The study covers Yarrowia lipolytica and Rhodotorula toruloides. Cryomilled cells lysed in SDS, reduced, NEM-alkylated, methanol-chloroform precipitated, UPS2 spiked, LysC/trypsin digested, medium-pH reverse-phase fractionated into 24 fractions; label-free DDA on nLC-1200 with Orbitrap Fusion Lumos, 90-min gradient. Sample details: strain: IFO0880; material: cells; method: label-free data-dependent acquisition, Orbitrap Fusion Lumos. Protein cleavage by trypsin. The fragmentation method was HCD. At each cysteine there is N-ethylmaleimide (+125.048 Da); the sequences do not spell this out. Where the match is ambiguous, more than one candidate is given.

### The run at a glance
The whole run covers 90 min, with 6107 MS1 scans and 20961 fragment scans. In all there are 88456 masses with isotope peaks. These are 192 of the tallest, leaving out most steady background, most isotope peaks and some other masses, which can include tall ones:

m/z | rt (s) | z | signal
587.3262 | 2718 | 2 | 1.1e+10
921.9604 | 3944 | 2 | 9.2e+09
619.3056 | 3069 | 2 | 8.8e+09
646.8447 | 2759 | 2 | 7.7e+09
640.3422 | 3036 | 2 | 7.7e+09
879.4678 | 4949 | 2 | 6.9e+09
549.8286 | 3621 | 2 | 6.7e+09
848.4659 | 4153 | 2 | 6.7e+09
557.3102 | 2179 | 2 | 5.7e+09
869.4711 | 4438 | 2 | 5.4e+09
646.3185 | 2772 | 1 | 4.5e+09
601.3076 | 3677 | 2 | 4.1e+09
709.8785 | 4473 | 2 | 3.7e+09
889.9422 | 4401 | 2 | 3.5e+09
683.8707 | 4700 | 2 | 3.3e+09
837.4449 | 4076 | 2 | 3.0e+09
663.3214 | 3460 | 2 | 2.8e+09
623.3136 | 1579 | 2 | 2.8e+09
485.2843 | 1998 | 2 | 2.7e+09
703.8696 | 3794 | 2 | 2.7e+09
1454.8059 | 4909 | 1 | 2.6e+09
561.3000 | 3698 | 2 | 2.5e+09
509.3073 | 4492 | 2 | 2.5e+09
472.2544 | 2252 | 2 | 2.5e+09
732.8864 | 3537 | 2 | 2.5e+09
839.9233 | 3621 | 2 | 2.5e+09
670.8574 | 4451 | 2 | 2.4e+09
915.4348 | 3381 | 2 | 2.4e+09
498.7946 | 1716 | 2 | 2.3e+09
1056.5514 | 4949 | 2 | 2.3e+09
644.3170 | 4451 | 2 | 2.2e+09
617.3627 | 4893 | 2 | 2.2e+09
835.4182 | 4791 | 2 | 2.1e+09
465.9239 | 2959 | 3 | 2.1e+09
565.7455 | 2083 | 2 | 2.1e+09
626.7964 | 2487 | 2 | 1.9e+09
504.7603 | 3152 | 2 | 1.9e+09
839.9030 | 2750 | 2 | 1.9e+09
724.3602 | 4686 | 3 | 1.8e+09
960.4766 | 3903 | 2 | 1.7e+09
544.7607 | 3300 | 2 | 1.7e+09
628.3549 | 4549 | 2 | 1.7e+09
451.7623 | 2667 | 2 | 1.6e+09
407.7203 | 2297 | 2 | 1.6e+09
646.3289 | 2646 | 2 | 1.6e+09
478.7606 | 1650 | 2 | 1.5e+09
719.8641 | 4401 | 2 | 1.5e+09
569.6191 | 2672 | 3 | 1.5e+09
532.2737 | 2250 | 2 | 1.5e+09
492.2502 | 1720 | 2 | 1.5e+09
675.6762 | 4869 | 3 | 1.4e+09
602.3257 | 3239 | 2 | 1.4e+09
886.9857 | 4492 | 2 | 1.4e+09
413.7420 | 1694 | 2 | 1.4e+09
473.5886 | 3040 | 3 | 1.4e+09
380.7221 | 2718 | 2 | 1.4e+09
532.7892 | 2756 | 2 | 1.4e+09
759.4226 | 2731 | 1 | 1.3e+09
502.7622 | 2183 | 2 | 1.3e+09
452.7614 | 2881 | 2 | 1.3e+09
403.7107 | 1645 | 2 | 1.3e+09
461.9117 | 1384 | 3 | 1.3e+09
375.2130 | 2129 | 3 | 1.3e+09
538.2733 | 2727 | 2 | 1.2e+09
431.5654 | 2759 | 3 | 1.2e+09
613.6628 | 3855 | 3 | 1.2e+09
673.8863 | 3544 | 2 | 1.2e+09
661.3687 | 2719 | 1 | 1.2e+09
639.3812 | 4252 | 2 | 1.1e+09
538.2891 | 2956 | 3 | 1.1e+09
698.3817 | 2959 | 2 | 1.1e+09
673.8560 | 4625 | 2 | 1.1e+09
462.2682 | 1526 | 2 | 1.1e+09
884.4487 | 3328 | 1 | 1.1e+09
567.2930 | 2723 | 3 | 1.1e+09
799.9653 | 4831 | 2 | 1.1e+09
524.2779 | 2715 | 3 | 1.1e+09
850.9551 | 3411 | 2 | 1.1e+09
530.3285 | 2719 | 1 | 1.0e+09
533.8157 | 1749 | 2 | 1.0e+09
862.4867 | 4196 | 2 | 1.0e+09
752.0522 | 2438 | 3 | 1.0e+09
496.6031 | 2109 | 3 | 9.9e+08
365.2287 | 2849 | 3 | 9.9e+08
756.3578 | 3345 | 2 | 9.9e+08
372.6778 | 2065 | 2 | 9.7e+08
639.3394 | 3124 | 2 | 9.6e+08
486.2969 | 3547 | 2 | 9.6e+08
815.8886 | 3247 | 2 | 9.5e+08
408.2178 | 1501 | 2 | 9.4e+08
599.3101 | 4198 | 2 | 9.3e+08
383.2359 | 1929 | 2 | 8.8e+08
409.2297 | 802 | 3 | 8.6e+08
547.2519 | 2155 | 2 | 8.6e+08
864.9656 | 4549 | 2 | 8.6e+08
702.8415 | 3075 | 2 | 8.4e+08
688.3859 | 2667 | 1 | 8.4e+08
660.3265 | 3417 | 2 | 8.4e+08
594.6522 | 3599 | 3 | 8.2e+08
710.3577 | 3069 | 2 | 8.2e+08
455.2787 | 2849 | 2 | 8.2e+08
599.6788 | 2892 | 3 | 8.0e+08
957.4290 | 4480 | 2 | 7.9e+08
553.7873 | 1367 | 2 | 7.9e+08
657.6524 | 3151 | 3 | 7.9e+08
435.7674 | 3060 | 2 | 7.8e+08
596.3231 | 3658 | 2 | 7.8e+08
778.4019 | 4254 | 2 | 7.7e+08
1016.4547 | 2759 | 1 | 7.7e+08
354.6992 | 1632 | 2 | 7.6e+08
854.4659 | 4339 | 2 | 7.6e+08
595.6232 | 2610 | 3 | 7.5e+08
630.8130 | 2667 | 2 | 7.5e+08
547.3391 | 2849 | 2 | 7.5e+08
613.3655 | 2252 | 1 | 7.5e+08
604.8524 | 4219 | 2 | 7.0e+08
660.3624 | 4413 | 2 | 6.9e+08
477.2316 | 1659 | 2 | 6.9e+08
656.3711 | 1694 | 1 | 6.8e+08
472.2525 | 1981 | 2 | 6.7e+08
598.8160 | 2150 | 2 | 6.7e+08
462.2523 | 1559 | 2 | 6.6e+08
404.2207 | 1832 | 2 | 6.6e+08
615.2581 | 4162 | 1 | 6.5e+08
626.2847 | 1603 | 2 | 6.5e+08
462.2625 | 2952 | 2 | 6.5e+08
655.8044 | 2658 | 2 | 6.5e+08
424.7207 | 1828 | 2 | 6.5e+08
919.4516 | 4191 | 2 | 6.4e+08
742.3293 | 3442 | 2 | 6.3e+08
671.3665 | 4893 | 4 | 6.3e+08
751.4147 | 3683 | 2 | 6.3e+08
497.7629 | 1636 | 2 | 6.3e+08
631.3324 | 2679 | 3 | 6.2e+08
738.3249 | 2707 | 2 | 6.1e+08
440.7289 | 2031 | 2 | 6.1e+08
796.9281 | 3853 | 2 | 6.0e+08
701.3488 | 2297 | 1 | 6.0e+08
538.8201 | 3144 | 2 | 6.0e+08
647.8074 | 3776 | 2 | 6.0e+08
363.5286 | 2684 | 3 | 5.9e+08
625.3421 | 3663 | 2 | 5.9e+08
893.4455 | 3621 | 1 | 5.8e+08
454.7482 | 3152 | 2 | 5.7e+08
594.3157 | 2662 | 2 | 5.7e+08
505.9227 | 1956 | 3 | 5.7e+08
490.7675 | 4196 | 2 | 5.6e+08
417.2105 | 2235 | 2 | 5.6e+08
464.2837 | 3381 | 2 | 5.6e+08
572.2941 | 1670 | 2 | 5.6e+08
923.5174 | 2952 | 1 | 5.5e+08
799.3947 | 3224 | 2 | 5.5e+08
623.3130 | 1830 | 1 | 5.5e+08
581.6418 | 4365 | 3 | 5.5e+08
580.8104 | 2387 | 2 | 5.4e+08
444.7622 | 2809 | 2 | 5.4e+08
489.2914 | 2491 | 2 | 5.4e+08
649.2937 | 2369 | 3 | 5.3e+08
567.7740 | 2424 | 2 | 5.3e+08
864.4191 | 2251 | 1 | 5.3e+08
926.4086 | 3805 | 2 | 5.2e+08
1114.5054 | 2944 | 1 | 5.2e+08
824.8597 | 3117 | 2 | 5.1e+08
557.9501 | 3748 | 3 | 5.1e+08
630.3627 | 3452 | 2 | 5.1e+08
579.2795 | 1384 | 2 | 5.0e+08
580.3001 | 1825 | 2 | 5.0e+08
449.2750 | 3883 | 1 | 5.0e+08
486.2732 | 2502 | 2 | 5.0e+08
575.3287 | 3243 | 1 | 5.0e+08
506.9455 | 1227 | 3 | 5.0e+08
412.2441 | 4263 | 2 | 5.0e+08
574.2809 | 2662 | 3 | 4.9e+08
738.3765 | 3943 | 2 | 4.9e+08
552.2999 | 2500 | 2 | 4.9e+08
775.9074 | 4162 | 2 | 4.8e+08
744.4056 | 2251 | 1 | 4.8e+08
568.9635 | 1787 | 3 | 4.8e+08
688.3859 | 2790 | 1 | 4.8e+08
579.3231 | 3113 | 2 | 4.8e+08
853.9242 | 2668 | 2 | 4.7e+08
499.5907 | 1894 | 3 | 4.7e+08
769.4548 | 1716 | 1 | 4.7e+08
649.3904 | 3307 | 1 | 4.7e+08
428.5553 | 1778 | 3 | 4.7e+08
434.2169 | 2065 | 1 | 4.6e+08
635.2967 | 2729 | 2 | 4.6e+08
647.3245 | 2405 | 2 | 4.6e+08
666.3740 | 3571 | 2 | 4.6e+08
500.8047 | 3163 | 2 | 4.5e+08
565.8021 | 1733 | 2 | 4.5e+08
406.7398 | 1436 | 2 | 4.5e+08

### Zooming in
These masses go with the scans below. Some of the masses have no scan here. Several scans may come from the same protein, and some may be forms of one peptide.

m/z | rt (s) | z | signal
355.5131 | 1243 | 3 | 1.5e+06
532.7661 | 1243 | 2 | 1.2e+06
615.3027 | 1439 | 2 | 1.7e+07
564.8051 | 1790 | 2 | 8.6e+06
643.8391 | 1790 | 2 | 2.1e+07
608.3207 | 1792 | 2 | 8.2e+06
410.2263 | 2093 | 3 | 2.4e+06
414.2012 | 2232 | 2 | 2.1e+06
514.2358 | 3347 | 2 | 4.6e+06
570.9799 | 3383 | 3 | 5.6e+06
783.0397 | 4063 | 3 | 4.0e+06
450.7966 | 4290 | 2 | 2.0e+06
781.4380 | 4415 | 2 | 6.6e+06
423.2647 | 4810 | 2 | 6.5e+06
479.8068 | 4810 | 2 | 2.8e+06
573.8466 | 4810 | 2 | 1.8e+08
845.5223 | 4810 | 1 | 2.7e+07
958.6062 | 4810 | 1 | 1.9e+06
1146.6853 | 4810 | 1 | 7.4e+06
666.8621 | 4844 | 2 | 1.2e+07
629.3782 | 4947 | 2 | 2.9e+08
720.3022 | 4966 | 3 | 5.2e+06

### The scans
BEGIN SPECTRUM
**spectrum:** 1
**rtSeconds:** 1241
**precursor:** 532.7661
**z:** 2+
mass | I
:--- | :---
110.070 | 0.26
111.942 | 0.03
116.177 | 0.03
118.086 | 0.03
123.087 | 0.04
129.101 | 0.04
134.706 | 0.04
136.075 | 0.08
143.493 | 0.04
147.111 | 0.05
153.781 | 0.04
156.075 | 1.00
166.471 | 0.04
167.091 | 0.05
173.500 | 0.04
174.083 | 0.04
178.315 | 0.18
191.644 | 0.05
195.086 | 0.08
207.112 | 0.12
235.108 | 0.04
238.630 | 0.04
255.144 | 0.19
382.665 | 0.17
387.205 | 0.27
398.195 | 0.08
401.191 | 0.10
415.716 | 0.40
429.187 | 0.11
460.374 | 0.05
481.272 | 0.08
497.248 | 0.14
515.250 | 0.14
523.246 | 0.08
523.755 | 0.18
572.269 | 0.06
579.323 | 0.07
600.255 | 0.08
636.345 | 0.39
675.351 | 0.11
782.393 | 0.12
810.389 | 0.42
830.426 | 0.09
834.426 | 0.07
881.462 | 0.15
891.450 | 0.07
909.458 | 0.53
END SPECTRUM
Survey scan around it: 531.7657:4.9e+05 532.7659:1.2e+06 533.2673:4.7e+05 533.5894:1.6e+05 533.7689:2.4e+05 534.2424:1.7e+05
Best match: AYGHGGGPIVH 0.99
Protein: Pentafunctional AROM polypeptide (FGENESH: predicted gene_5.443, A0A0K3CEP5)
Peaks accounted for:
156.075 y1
909.458 b10
810.389 b9
415.716 y9++
636.345 y7
387.205 y8++
110.070 imm(H)
255.144 y2
881.462 a10
497.248 y10++
782.393 a9
207.112 a2
429.187 b4
401.191 a4
830.426 y9
195.086 GH internal
600.255 b7
136.075 imm(Y)
579.323 y6
891.450 b10-H2O
167.091 GH-CO internal
235.108 b2

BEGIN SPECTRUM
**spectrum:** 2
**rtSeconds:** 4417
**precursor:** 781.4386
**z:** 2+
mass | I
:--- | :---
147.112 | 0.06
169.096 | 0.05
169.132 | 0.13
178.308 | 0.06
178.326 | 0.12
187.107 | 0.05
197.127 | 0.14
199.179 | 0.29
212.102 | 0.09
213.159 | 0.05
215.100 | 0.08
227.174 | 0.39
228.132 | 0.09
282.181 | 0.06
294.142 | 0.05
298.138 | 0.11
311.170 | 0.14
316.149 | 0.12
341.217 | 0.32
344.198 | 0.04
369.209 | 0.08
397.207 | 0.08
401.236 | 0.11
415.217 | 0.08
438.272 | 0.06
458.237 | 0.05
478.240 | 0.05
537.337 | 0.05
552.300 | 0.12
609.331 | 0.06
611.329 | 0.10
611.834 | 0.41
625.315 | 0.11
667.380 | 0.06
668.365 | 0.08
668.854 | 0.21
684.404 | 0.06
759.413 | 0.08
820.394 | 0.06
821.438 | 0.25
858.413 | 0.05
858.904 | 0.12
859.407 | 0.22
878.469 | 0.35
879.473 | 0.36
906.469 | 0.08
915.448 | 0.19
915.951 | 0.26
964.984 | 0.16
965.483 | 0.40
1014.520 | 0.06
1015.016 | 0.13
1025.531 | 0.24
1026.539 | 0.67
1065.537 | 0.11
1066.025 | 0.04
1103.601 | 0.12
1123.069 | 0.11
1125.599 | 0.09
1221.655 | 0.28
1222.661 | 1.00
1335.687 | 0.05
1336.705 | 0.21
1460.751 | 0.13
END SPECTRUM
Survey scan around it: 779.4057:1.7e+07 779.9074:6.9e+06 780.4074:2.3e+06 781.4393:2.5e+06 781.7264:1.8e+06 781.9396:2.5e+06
Best match: ILNPVFGPVSHPAIT 0.99
Protein: Pentafunctional AROM polypeptide (FGENESH: predicted gene_5.443, A0A0K3CEP5)
Peaks accounted for:
227.174 b2
879.473 y9 M+1
878.469 y9
341.217 b3
199.179 a2
1221.655 y12
821.438 y8
1025.531 y10
311.170 NPV internal
401.236 y4
611.329 y12++
684.404 b6
282.181 PAI internal
438.272 b4
667.380 b6-NH3
537.337 b5
1335.687 y13
458.237 NPVF internal

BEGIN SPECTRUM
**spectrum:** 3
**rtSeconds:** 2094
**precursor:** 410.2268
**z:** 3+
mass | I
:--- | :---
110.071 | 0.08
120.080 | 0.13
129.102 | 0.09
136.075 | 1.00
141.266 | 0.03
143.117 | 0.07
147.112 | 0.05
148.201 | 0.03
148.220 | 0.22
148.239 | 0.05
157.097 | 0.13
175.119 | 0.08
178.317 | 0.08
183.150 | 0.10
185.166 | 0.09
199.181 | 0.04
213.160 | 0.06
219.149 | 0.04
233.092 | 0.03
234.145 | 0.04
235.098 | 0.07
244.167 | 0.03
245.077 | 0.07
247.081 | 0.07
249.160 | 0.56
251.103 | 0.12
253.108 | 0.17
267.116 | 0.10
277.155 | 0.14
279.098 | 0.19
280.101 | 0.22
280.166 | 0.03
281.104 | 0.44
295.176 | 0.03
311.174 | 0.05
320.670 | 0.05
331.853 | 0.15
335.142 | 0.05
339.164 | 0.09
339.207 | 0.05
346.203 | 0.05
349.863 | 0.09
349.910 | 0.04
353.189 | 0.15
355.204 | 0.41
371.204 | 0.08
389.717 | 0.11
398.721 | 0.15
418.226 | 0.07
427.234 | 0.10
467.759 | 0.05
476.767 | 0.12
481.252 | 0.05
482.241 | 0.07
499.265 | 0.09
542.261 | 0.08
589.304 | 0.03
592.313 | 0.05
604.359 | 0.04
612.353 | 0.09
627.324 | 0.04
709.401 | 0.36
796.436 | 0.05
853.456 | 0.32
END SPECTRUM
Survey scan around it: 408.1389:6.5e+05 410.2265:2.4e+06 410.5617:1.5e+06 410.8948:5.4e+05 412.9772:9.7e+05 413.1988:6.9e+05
Best match: YLVGSPIQHSK 0.99
Protein: Pentafunctional AROM polypeptide (FGENESH: predicted gene_5.443, A0A0K3CEP5)
Peaks accounted for:
136.075 imm(Y)
249.160 a2
355.204 y6++
709.401 y6
853.456 y8
398.721 y7++
277.155 b2
157.097 VG internal
476.767 y9++
389.717 y7-H2O++
427.234 y8++
185.166 LV-CO internal
499.265 y4
612.353 y5
129.102 y1-H2O
371.204 y3
110.071 imm(H)
418.226 y8-H2O++
482.241 y4-NH3
213.160 LV internal
467.759 y9-H2O++
346.203 y6-H2O++
481.252 y4-H2O
796.436 y7
147.112 y1
234.145 y2

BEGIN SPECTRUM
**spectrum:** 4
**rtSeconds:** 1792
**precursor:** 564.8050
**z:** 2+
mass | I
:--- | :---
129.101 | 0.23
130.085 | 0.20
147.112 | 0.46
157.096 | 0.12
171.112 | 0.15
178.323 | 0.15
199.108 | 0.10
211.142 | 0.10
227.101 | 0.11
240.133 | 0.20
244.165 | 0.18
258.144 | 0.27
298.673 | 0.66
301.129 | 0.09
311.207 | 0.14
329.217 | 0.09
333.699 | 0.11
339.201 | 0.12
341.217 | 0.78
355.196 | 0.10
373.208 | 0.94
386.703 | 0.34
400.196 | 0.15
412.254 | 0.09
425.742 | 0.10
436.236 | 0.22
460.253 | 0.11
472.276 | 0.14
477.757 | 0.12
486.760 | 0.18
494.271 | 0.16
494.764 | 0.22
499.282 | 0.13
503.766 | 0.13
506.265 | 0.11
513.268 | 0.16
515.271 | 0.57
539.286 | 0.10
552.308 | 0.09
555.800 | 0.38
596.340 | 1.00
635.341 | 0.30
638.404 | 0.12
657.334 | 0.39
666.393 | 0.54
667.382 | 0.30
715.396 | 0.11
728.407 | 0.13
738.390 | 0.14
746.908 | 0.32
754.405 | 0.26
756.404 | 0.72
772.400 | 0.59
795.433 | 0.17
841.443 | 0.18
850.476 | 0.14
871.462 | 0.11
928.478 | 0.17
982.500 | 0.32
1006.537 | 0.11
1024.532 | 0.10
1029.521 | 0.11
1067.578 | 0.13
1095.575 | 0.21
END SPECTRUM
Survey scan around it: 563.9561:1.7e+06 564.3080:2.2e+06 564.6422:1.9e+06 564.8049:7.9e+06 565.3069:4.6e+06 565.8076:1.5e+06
Best match: VGTVHYVPEK 0.99
Protein: RHTO0S01e05116g1_1 (RHTO0S_01e05116g, A0A061ADQ5)
Peaks accounted for:
373.208 y3
756.404 b7
772.400 y6
515.271 y9++
147.112 y1
657.334 b6
555.800 parent-H2O++
386.703 y6++
982.500 b9
635.341 y5
258.144 b3
129.101 a2
436.236 y7++
240.133 b3-H2O
130.085 y1-NH3
486.760 y8++
494.271 b5
400.196 VHY internal
738.390 b7-H2O
472.276 y4
728.407 a7
477.757 y8-H2O++
339.201 b4-H2O
157.096 b2
227.101 PE internal
871.462 y7
1029.521 y9
506.265 y9-H2O++
199.108 PE-CO internal
355.196 y3-H2O
301.129 HY internal

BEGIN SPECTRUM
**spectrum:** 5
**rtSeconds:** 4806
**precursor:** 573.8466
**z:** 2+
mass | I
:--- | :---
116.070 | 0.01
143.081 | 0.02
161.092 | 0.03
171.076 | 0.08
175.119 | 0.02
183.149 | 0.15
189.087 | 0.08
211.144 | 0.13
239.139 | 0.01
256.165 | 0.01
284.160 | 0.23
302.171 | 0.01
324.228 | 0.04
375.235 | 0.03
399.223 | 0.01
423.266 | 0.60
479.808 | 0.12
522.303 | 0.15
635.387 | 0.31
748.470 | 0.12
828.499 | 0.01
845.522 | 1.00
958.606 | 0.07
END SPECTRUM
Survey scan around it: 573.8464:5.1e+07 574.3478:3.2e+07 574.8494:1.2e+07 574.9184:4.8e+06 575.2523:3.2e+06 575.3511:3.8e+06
Best match: STLPIIFTVR 0.99
Protein: Pentafunctional AROM polypeptide (FGENESH: predicted gene_5.443, A0A0K3CEP5)
Peaks accounted for:
845.522 y7
423.266 y7++
635.387 y5
284.160 b3-H2O
183.149 LP-CO internal
522.303 y4
211.144 LP internal
479.808 y8++
748.470 y6
189.087 b2
171.076 b2-H2O
958.606 y8
324.228 LPI internal
375.235 y3
161.092 a2
175.119 y1
302.171 b3
399.223 b4
828.499 y7-NH3

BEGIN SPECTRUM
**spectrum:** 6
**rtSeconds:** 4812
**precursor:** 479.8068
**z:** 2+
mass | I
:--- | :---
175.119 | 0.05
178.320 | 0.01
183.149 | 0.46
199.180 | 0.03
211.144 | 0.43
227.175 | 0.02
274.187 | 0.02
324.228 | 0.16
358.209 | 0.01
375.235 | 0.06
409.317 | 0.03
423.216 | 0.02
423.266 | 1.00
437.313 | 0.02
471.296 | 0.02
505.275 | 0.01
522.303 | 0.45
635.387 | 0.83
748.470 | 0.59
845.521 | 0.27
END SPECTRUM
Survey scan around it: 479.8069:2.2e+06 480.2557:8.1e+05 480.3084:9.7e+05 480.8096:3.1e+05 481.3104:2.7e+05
Against scan 5, this peptide measures about 188.08 Da lighter. The two peak together, so the shorter may have broken off the longer in the ion source. Recurring here: that scan's y1, y3, y4, y5, y6, y7 and y7++. Shifted by that mass: scan 5's b4 to 211.144 (b2 here).
Best match: LPIIFTVR 0.99
Protein: Pentafunctional AROM polypeptide (FGENESH: predicted gene_5.443, A0A0K3CEP5)
Peaks accounted for:
423.266 y7++
635.387 y5
748.470 y6
183.149 a2
522.303 y4
211.144 b2
845.521 y7
324.228 b3
375.235 y3
175.119 y1
199.180 II-CO internal
409.317 a4
437.313 b4
227.175 II internal
471.296 parent-NH3++
274.187 y2
505.275 y4-NH3
358.209 y3-NH3

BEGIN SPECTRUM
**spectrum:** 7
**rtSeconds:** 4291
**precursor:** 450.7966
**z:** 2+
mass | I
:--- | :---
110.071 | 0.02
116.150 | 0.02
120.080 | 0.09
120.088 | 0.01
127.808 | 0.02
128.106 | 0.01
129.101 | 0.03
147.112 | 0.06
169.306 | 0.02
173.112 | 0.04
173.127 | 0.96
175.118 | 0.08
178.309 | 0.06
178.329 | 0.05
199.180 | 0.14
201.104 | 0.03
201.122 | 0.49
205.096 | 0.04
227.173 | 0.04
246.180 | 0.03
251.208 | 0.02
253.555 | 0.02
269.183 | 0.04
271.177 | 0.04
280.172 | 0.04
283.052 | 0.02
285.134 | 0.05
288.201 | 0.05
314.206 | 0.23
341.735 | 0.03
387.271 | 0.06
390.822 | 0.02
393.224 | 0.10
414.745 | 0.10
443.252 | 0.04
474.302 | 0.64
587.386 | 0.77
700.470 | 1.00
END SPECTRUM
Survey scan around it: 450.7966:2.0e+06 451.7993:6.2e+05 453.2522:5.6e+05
Best match: SLLLSVIR 0.99
Protein: Pentafunctional AROM polypeptide (FGENESH: predicted gene_5.443, A0A0K3CEP5)
Peaks accounted for:
700.470 y6
173.127 a2
587.386 y5
474.302 y4
201.122 b2
314.206 b3
199.180 LL-CO internal
175.118 y1
387.271 y3
288.201 y2
271.177 y2-NH3
227.173 LL internal
341.735 y6-H2O++

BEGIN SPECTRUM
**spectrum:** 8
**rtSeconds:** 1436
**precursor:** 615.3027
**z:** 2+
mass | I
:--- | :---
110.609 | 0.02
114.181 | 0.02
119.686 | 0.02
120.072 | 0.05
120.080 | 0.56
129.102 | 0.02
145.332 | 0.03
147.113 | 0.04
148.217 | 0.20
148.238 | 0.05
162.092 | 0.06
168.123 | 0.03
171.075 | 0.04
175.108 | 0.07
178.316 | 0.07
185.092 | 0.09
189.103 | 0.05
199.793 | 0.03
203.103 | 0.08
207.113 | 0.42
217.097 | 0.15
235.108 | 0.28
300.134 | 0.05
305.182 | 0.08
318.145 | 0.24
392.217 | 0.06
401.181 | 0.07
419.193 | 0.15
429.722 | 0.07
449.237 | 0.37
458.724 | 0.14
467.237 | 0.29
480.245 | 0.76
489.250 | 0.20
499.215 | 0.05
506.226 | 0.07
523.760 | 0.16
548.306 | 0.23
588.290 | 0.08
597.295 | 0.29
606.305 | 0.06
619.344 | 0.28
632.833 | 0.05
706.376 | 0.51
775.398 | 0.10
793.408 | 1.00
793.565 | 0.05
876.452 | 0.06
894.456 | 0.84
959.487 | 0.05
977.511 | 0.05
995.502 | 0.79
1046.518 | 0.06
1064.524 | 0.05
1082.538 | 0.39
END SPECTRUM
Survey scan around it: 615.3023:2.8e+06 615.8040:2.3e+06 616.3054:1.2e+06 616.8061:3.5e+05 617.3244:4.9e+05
Best match: FSTTSSAVGSGTK 0.99
Protein: BY PROTMAP: gi|472587229|gb|EMS24728.1| regulator of G protein signaling [Rhodosporidium toruloides NP11] gi|647401153|emb|CDR47189.1| RHTO0S14e00474g1_1 [Rhodosporidium toruloides] (FGENESH: predicted gene_2.520, A0A0K3CAC6)
Peaks accounted for:
793.408 y9
894.456 y10
995.502 y11
120.080 imm(F)
706.376 y8
207.113 a2
1082.538 y12
449.237 y5
619.344 y7
235.108 b2
318.145 b3-H2O
548.306 y6
489.250 y11-H2O++
419.193 b4-H2O
217.097 b2-H2O
775.398 y9-H2O
185.092 TT-H2O internal
305.182 y3
203.103 TT internal
175.108 TT-CO internal
506.226 b5-H2O
876.452 y10-H2O
606.305 parent-H2O++
392.217 y4
1064.524 y12-H2O
147.113 y1
129.102 y1-H2O

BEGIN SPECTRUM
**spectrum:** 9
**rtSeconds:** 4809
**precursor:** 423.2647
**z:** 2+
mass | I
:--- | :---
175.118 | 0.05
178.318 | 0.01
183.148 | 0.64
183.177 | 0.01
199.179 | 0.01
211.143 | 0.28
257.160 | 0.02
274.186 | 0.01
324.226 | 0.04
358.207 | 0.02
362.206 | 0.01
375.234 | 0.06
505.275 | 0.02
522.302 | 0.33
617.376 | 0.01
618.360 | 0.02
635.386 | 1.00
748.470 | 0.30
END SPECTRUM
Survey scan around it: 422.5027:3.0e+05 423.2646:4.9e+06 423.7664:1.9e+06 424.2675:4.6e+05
Relative to scan 6, the neutral mass is about 113.08 Da lighter. The two peak together, so the shorter may have broken off the longer in the ion source. Shared peaks include that scan's y1, y2, y3, y4, y5 and y6. Moved by the same mass: that scan's b3 to 211.143 (b2 here), b4 to 324.226 (b3 here).
Best match: PIIFTVR 0.99
Protein: Pentafunctional AROM polypeptide (FGENESH: predicted gene_5.443, A0A0K3CEP5)
Peaks accounted for:
635.386 y5
183.148 a2
522.302 y4
748.470 y6
211.143 b2
375.234 y3
175.118 y1
324.226 b3
358.207 y3-NH3
505.275 y4-NH3
257.160 y2-NH3
618.360 y5-NH3
274.186 y2
617.376 y5-H2O
362.206 IFT internal

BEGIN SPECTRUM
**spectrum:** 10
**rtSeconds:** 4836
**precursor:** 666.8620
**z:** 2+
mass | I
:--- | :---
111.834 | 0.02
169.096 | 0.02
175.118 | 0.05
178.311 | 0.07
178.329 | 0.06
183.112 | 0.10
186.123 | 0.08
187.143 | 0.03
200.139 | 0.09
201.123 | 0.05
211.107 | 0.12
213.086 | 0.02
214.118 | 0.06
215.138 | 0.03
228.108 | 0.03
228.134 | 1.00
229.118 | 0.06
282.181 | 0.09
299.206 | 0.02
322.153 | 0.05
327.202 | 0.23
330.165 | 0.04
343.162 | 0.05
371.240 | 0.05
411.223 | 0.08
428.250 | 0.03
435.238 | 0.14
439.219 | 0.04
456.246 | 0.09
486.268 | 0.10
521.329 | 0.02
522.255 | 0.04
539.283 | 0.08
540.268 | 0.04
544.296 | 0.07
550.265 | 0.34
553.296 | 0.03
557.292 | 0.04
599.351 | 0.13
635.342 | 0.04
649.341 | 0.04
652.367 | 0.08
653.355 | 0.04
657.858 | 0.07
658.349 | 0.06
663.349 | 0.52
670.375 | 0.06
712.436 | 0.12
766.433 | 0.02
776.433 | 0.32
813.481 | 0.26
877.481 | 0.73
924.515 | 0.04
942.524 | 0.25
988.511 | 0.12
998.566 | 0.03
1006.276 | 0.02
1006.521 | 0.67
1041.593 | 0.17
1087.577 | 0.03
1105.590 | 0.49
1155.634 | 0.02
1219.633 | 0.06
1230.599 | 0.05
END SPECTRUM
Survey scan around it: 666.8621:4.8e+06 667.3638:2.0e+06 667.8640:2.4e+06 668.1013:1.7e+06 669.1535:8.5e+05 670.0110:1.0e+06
Best match: LNVETLLDIM[+15.9949]R 0.99
Protein: Pentafunctional AROM polypeptide (FGENESH: predicted gene_5.443, A0A0K3CEP5)
Peaks accounted for:
228.134 b2
877.481 y7
1006.521 y8
663.349 y5
1105.590 y9
550.265 y4
776.433 y6
813.481 y7-CH4SO
942.524 y8-CH4SO
327.202 b3
1041.593 y9-CH4SO
435.238 y3
599.351 y5-CH4SO
211.107 b2-NH3
988.511 y8-H2O
712.436 y6-CH4SO
486.268 y4-CH4SO
456.246 b4
200.139 a2
186.123 NV-CO internal
652.367 b6-H2O
539.283 b5-H2O
657.858 parent-H2O++
544.296 y9-H2O++
214.118 NV internal
1219.633 y10
229.118 VE internal
670.375 b6
658.349 parent-NH3++
371.240 y3-CH4SO
322.153 y2
343.162 NVE internal
201.123 VE-CO internal
175.118 y1
653.355 b6-NH3
439.219 b4-NH3
540.268 b5-NH3
557.292 b5
330.165 VET internal
553.296 y9++
428.250 a4
215.138 TL internal
1087.577 y9-H2O
187.143 TL-CO internal
766.433 b7-NH3
1155.634 y10-CH4SO
299.206 a3

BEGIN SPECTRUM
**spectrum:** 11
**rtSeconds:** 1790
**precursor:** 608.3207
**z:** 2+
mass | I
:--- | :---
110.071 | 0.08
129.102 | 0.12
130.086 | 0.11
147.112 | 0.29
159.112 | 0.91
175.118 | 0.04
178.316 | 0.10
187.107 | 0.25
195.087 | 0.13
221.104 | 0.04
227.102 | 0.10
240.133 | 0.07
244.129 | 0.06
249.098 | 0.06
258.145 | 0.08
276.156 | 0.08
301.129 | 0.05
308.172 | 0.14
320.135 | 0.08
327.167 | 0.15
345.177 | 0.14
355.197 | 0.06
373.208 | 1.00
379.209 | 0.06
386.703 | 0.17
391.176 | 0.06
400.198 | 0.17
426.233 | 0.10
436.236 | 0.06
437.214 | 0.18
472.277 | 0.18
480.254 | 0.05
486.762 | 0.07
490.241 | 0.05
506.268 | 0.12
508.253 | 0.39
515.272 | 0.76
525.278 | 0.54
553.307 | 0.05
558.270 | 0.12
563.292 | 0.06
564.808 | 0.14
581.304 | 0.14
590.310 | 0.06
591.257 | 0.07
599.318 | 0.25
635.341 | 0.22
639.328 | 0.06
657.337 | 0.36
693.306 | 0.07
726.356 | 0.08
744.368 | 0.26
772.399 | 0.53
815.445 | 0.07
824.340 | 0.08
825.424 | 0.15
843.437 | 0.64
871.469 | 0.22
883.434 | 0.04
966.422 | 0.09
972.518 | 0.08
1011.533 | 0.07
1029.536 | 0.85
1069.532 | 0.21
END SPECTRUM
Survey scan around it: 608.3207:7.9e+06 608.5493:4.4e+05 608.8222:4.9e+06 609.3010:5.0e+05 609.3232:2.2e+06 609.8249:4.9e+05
Against scan 4, this peptide measures about 87.03 Da heavier. Shared peaks include that scan's y5, y6, y6++, y7, y7++, y8++, y9 and y9++. Moved by the same mass: scan 4's b2 to 244.129 (b3 here), b3 to 345.177 (b4 here), b5 to 581.304 (b6 here), b6 to 744.368 (b7 here), b7 to 843.437 (b8 here).
Best match: SVGTVHYVPEK 0.99
Protein: RHTO0S01e05116g1_1 (RHTO0S_01e05116g, A0A061ADQ5)
Peaks accounted for:
373.208 y3
159.112 a2
1029.536 y9
515.272 y9++
843.437 b8
772.399 y6
147.112 y1
744.368 b7
187.107 b2
599.318 parent-H2O++
871.469 y7
635.341 y5
1069.532 b10
472.277 y4
386.703 y6++
400.198 VHY internal
825.424 b8-H2O
327.167 b4-H2O
564.808 y10++
581.304 b6
345.177 b4
129.102 y1-H2O
506.268 y9-H2O++
130.086 y1-NH3
426.233 b5-H2O
227.102 PE internal
258.145 y2-H2O
972.518 y8
726.356 b7-H2O
276.156 y2
110.071 imm(H)
815.445 a8
486.762 y8++
1011.533 y9-H2O
244.129 b3
355.197 y3-H2O
563.292 b6-H2O
436.236 y7++
301.129 HY internal
553.307 a6

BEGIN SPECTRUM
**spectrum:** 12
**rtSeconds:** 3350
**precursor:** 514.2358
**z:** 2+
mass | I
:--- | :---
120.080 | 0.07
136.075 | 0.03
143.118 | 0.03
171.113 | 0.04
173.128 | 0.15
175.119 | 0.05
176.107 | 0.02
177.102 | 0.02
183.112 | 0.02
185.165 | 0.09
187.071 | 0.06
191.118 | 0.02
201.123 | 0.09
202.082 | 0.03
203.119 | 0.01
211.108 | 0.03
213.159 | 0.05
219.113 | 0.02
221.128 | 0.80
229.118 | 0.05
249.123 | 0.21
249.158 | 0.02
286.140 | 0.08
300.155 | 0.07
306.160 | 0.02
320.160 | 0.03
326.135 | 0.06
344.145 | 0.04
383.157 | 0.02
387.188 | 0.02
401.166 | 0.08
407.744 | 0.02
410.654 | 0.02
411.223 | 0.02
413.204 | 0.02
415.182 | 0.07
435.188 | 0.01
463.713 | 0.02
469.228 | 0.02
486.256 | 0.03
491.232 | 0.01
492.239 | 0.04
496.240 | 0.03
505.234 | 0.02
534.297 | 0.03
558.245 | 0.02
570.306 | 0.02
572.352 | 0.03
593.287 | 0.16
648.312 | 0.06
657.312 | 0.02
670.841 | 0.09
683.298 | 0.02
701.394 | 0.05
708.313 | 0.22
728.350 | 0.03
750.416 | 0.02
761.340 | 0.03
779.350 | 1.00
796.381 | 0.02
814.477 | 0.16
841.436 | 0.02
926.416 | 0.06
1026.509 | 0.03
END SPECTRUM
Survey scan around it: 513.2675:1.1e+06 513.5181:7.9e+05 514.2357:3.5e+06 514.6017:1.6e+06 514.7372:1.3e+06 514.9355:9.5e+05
Best match: TFADTWMR 0.99
Protein: Meiotic sister-chromatid recombination aldehyde dehydrogenase (AAT19DRAFT_10657, A0A2S9ZZE0)
Peaks accounted for:
779.350 y6
221.128 a2
708.313 y5
249.123 b2
593.287 y4
120.080 imm(F)
926.416 y7
187.071 AD internal
175.119 y1
492.239 y3
320.160 b3
761.340 y6-H2O
306.160 y2
505.234 parent-H2O++
463.713 y7++
219.113 FA internal
191.118 FA-CO internal
435.188 b4

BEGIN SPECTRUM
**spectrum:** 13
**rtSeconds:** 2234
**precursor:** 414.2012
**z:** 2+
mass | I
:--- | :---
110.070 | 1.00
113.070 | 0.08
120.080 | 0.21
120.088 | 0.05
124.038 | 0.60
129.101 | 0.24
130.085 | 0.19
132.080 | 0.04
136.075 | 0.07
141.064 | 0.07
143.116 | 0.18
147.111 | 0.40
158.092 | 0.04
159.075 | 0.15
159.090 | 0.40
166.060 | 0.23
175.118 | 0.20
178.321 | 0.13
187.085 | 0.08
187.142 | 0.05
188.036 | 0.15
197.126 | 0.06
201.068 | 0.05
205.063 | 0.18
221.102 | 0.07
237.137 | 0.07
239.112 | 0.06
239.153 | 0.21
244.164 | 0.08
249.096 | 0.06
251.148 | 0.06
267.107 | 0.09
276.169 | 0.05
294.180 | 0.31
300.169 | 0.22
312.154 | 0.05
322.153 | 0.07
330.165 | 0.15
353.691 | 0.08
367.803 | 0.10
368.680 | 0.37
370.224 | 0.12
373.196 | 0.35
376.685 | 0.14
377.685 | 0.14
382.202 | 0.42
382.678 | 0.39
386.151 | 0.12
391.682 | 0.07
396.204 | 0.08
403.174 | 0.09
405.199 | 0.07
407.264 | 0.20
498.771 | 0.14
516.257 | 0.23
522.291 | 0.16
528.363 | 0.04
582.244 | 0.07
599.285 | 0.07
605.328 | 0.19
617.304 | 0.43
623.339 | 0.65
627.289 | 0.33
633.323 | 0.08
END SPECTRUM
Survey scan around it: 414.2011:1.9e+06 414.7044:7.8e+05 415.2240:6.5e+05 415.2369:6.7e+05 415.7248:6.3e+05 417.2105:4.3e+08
Best match: GM[+15.9949]TDLFK 0.99
Protein: BY PROTMAP: gi|472587229|gb|EMS24728.1| regulator of G protein signaling [Rhodosporidium toruloides NP11] gi|647401153|emb|CDR47189.1| RHTO0S14e00474g1_1 [Rhodosporidium toruloides] (FGENESH: predicted gene_2.520, A0A0K3CAC6)
Peaks accounted for:
623.339 y5
382.202 parent-CH4SO++
147.111 y1
294.180 y2
129.101 y1-H2O
120.080 imm(F)
407.264 y3
605.328 y5-H2O
130.085 y1-NH3
205.063 b2
522.291 y4
330.165 TDL internal
376.685 y6-H2O++
141.064 b2-CH4SO
405.199 parent-H2O++
276.169 y2-H2O
312.154 TDL-H2O internal

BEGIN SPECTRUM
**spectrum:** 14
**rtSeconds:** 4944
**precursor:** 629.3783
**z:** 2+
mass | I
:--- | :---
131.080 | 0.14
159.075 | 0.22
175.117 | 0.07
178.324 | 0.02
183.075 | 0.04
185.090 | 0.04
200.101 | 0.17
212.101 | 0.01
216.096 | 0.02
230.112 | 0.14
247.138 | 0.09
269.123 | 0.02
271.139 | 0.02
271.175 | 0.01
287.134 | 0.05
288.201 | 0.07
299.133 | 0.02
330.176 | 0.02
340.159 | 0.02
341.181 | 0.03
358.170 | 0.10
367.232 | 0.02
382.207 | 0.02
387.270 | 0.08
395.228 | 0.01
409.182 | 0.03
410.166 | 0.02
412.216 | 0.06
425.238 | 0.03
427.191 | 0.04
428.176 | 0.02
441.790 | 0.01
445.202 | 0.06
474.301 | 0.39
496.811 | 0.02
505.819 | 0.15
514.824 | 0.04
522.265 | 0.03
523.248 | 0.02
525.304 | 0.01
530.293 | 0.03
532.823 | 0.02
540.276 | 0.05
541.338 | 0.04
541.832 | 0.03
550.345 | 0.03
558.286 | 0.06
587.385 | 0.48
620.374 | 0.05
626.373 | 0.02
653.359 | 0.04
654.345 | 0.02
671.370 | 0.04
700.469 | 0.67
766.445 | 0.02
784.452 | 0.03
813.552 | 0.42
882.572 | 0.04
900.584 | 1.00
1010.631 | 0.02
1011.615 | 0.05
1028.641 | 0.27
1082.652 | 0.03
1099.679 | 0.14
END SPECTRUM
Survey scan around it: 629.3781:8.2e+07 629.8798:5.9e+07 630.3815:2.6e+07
Compared with scan 7, this peptide measures about 357.16 Da heavier. Shared peaks include scan 7's y1, y2, y3, y4, y5 and y6. Moved by the same mass: that scan's b2 to 558.286 (b6 here), b3 to 671.370 (b7 here).
Best match: SAAQSLLLSVIR 0.99
Protein: Pentafunctional AROM polypeptide (FGENESH: predicted gene_5.443, A0A0K3CEP5)
Peaks accounted for:
900.584 y8
700.469 y6
587.385 y5
813.552 y7
474.301 y4
1028.641 y9
159.075 b2
200.101 AQ internal
505.819 y9-H2O++
1099.679 y10
230.112 b3
131.080 a2
358.170 b4
387.270 y3
288.201 y2
175.117 y1
558.286 b6
445.202 b5
540.276 b6-H2O
1011.615 y9-NH3
620.374 parent-H2O++
287.134 AQS internal
541.338 y10-H2O++
427.191 b5-H2O
671.370 b7
514.824 y9++
882.572 y8-H2O
653.359 b7-H2O
541.832 y10-NH3++
550.345 y10++
1082.652 y10-NH3
530.293 a6
784.452 b8
1010.631 y9-H2O
269.123 AQS-H2O internal
428.176 b5-NH3
271.139 AAQ internal
340.159 b4-H2O
216.096 QS internal
330.176 a4
766.445 b8-H2O
654.345 b7-NH3
212.101 b3-H2O
271.175 y2-NH3
441.790 y8-H2O++

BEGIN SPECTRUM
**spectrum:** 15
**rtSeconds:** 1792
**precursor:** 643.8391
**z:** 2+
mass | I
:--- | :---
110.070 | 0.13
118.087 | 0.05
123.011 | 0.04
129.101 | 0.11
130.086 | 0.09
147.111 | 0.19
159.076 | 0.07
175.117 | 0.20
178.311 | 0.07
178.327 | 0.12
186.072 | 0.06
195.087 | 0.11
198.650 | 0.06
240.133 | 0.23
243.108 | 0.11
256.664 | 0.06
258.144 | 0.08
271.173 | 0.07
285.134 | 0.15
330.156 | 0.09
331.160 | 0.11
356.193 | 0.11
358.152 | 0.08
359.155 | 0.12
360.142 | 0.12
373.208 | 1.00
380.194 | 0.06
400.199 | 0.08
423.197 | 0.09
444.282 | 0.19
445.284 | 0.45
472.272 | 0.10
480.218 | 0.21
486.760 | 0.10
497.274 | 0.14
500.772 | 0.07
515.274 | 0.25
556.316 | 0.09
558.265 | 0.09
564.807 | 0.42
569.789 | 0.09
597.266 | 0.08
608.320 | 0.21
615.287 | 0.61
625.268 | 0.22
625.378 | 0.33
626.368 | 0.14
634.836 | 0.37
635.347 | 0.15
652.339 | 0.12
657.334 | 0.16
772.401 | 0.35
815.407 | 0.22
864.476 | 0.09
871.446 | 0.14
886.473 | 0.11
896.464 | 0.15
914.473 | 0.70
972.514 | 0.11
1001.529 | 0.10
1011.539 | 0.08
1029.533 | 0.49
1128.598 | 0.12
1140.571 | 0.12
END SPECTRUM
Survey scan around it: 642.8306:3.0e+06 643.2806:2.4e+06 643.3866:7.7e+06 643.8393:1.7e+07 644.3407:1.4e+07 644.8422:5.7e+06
Compared with scan 11, this peptide measures about 71.04 Da heavier. Recurring here: that scan's y3, y4, y5, y6, y8, y8++, y9 and y10++. Moved by the same mass: that scan's b2 to 258.144 (b3 here), b6 to 652.339 (b7 here), b7 to 815.407 (b8 here), b8 to 914.473 (b9 here), b10 to 1140.571 (b11 here).
Best match: ASVGTVHYVPEK 0.99
Protein: RHTO0S01e05116g1_1 (RHTO0S_01e05116g, A0A061ADQ5)
Peaks accounted for:
373.208 y3
914.473 b9
1029.533 y9
564.807 y10++
634.836 parent-H2O++
772.401 y6
515.274 b6
240.133 b3-H2O
815.407 b8
608.320 y11++
147.111 y1
635.347 y5
896.464 b9-H2O
497.274 b6-H2O
110.070 imm(H)
652.339 b7
1140.571 b11
1128.598 y10
129.101 y1-H2O
972.514 y8
886.473 a9
472.272 y4
486.760 y8++
130.086 y1-NH3
400.199 VHY internal
258.144 b3
1011.539 b10
159.076 b2

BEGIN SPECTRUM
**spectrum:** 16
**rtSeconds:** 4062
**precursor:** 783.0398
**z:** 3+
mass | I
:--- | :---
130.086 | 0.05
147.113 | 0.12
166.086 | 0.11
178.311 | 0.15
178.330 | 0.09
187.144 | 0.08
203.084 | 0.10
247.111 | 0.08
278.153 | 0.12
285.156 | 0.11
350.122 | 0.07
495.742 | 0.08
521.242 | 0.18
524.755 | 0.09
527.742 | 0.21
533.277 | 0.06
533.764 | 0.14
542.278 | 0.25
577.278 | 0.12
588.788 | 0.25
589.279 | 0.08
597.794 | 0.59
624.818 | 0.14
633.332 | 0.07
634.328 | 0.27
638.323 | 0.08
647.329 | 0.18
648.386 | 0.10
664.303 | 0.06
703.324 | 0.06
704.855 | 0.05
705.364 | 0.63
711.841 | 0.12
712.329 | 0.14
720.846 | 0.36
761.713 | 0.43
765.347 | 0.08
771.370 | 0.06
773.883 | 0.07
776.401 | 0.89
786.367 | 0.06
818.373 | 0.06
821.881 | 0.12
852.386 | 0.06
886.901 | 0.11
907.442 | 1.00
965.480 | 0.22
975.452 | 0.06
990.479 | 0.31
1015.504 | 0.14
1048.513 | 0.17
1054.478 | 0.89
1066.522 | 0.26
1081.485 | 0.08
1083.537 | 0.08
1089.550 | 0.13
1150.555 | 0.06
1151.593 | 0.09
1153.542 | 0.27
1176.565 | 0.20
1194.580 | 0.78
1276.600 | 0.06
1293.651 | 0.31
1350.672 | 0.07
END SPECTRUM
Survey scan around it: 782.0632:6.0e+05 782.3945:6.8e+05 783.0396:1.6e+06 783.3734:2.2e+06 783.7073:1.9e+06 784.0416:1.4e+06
Best match: LGNLLHSDDTQVM[+15.9949]MAALNEMK 0.99
Protein: Pentafunctional AROM polypeptide (FGENESH: predicted gene_5.443, A0A0K3CEP5)
Peaks accounted for:
907.442 y8
1054.478 y9
776.401 y7
1194.580 b11
705.364 y6
597.794 b11++
761.713 parent-CH4SO+++
720.846 b13++
990.479 y9-CH4SO
1293.651 b12
634.328 y5
1153.542 y10
1066.522 b10
588.788 b11-H2O++
965.480 b9
527.742 y9++
1176.565 b11-H2O
647.329 b12++
521.242 y4
1048.513 b10-H2O
712.329 b13-NH3++
533.764 b10++
1089.550 y10-CH4SO
711.841 b13-H2O++
821.881 b15++
147.113 y1
577.278 y10++
278.153 y2
285.156 b3
648.386 b6
203.084 MA internal
524.755 b10-H2O++
495.742 y9-CH4SO++
638.323 b12-H2O++
589.279 b11-NH3++
247.111 VM[+15.9949] internal
350.122 M[+15.9949]MA internal
975.452 y17++
786.367 b14++
130.086 y1-NH3

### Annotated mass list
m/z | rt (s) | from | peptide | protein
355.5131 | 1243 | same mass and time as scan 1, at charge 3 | AYGHGGGPIVH | Pentafunctional AROM polypeptide (A0A0K3CEP5)
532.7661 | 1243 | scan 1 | AYGHGGGPIVH | Pentafunctional AROM polypeptide (A0A0K3CEP5)
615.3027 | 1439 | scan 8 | FSTTSSAVGSGTK | BY PROTMAP: gi|472587229|gb|EMS24728.1| regulator of G protein signaling [Rhodosporidium toruloides NP11] gi|647401153|emb|CDR47189.1| RHTO0S14e00474g1_1 [Rhodosporidium toruloides] (A0A0K3CAC6)
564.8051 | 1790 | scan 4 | VGTVHYVPEK | RHTO0S01e05116g1_1 (A0A061ADQ5)
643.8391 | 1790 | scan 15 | ASVGTVHYVPEK | RHTO0S01e05116g1_1 (A0A061ADQ5)
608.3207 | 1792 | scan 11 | SVGTVHYVPEK | RHTO0S01e05116g1_1 (A0A061ADQ5)
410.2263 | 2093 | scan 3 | YLVGSPIQHSK | Pentafunctional AROM polypeptide (A0A0K3CEP5)
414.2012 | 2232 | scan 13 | GM[+15.9949]TDLFK | BY PROTMAP: gi|472587229|gb|EMS24728.1| regulator of G protein signaling [Rhodosporidium toruloides NP11] gi|647401153|emb|CDR47189.1| RHTO0S14e00474g1_1 [Rhodosporidium toruloides] (A0A0K3CAC6)
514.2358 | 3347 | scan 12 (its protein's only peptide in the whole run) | TFADTWMR | Meiotic sister-chromatid recombination aldehyde dehydrogenase (A0A2S9ZZE0) (rests on one peptide)
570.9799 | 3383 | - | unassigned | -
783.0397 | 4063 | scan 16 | LGNLLHSDDTQVM[+15.9949]MAALNEMK | Pentafunctional AROM polypeptide (A0A0K3CEP5)
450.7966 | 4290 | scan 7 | SLLLSVIR | Pentafunctional AROM polypeptide (A0A0K3CEP5)
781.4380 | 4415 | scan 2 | ILNPVFGPVSHPAIT | Pentafunctional AROM polypeptide (A0A0K3CEP5)
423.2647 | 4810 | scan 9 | PIIFTVR | Pentafunctional AROM polypeptide (A0A0K3CEP5)
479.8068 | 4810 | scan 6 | LPIIFTVR | Pentafunctional AROM polypeptide (A0A0K3CEP5)
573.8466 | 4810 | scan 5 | STLPIIFTVR | Pentafunctional AROM polypeptide (A0A0K3CEP5)
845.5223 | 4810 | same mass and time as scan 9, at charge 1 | PIIFTVR | Pentafunctional AROM polypeptide (A0A0K3CEP5)
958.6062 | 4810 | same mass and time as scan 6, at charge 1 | LPIIFTVR | Pentafunctional AROM polypeptide (A0A0K3CEP5)
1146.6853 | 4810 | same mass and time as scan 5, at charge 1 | STLPIIFTVR | Pentafunctional AROM polypeptide (A0A0K3CEP5)
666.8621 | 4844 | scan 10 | LNVETLLDIM[+15.9949]R | Pentafunctional AROM polypeptide (A0A0K3CEP5)
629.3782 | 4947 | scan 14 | SAAQSLLLSVIR | Pentafunctional AROM polypeptide (A0A0K3CEP5)
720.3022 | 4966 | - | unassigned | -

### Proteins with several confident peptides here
- Scans 1, 2, 3, 5, 6, 7, 9, 10, 14 and 16: 10 peptides of Pentafunctional AROM polypeptide (FGENESH: predicted gene_5.443, A0A0K3CEP5). These scans cover residues 242-253, 352-362, 443-463, 990-1000, 1169-1178, 1306-1320 and 1348-1358 of its 1635 residues.
- Scans 4, 11 and 15: 3 peptides of RHTO0S01e05116g1_1 (RHTO0S_01e05116g, A0A061ADQ5). These scans cover residues 329-340 of its 439 residues.
- Scans 8 and 13: 2 peptides of BY PROTMAP: gi|472587229|gb|EMS24728.1| regulator of G protein signaling [Rhodosporidium toruloides NP11] gi|647401153|emb|CDR47189.1| RHTO0S14e00474g1_1 [Rhodosporidium toruloides] (FGENESH: predicted gene_2.520, A0A0K3CAC6). These scans cover residues 428-434 and 496-508 of its 724 residues.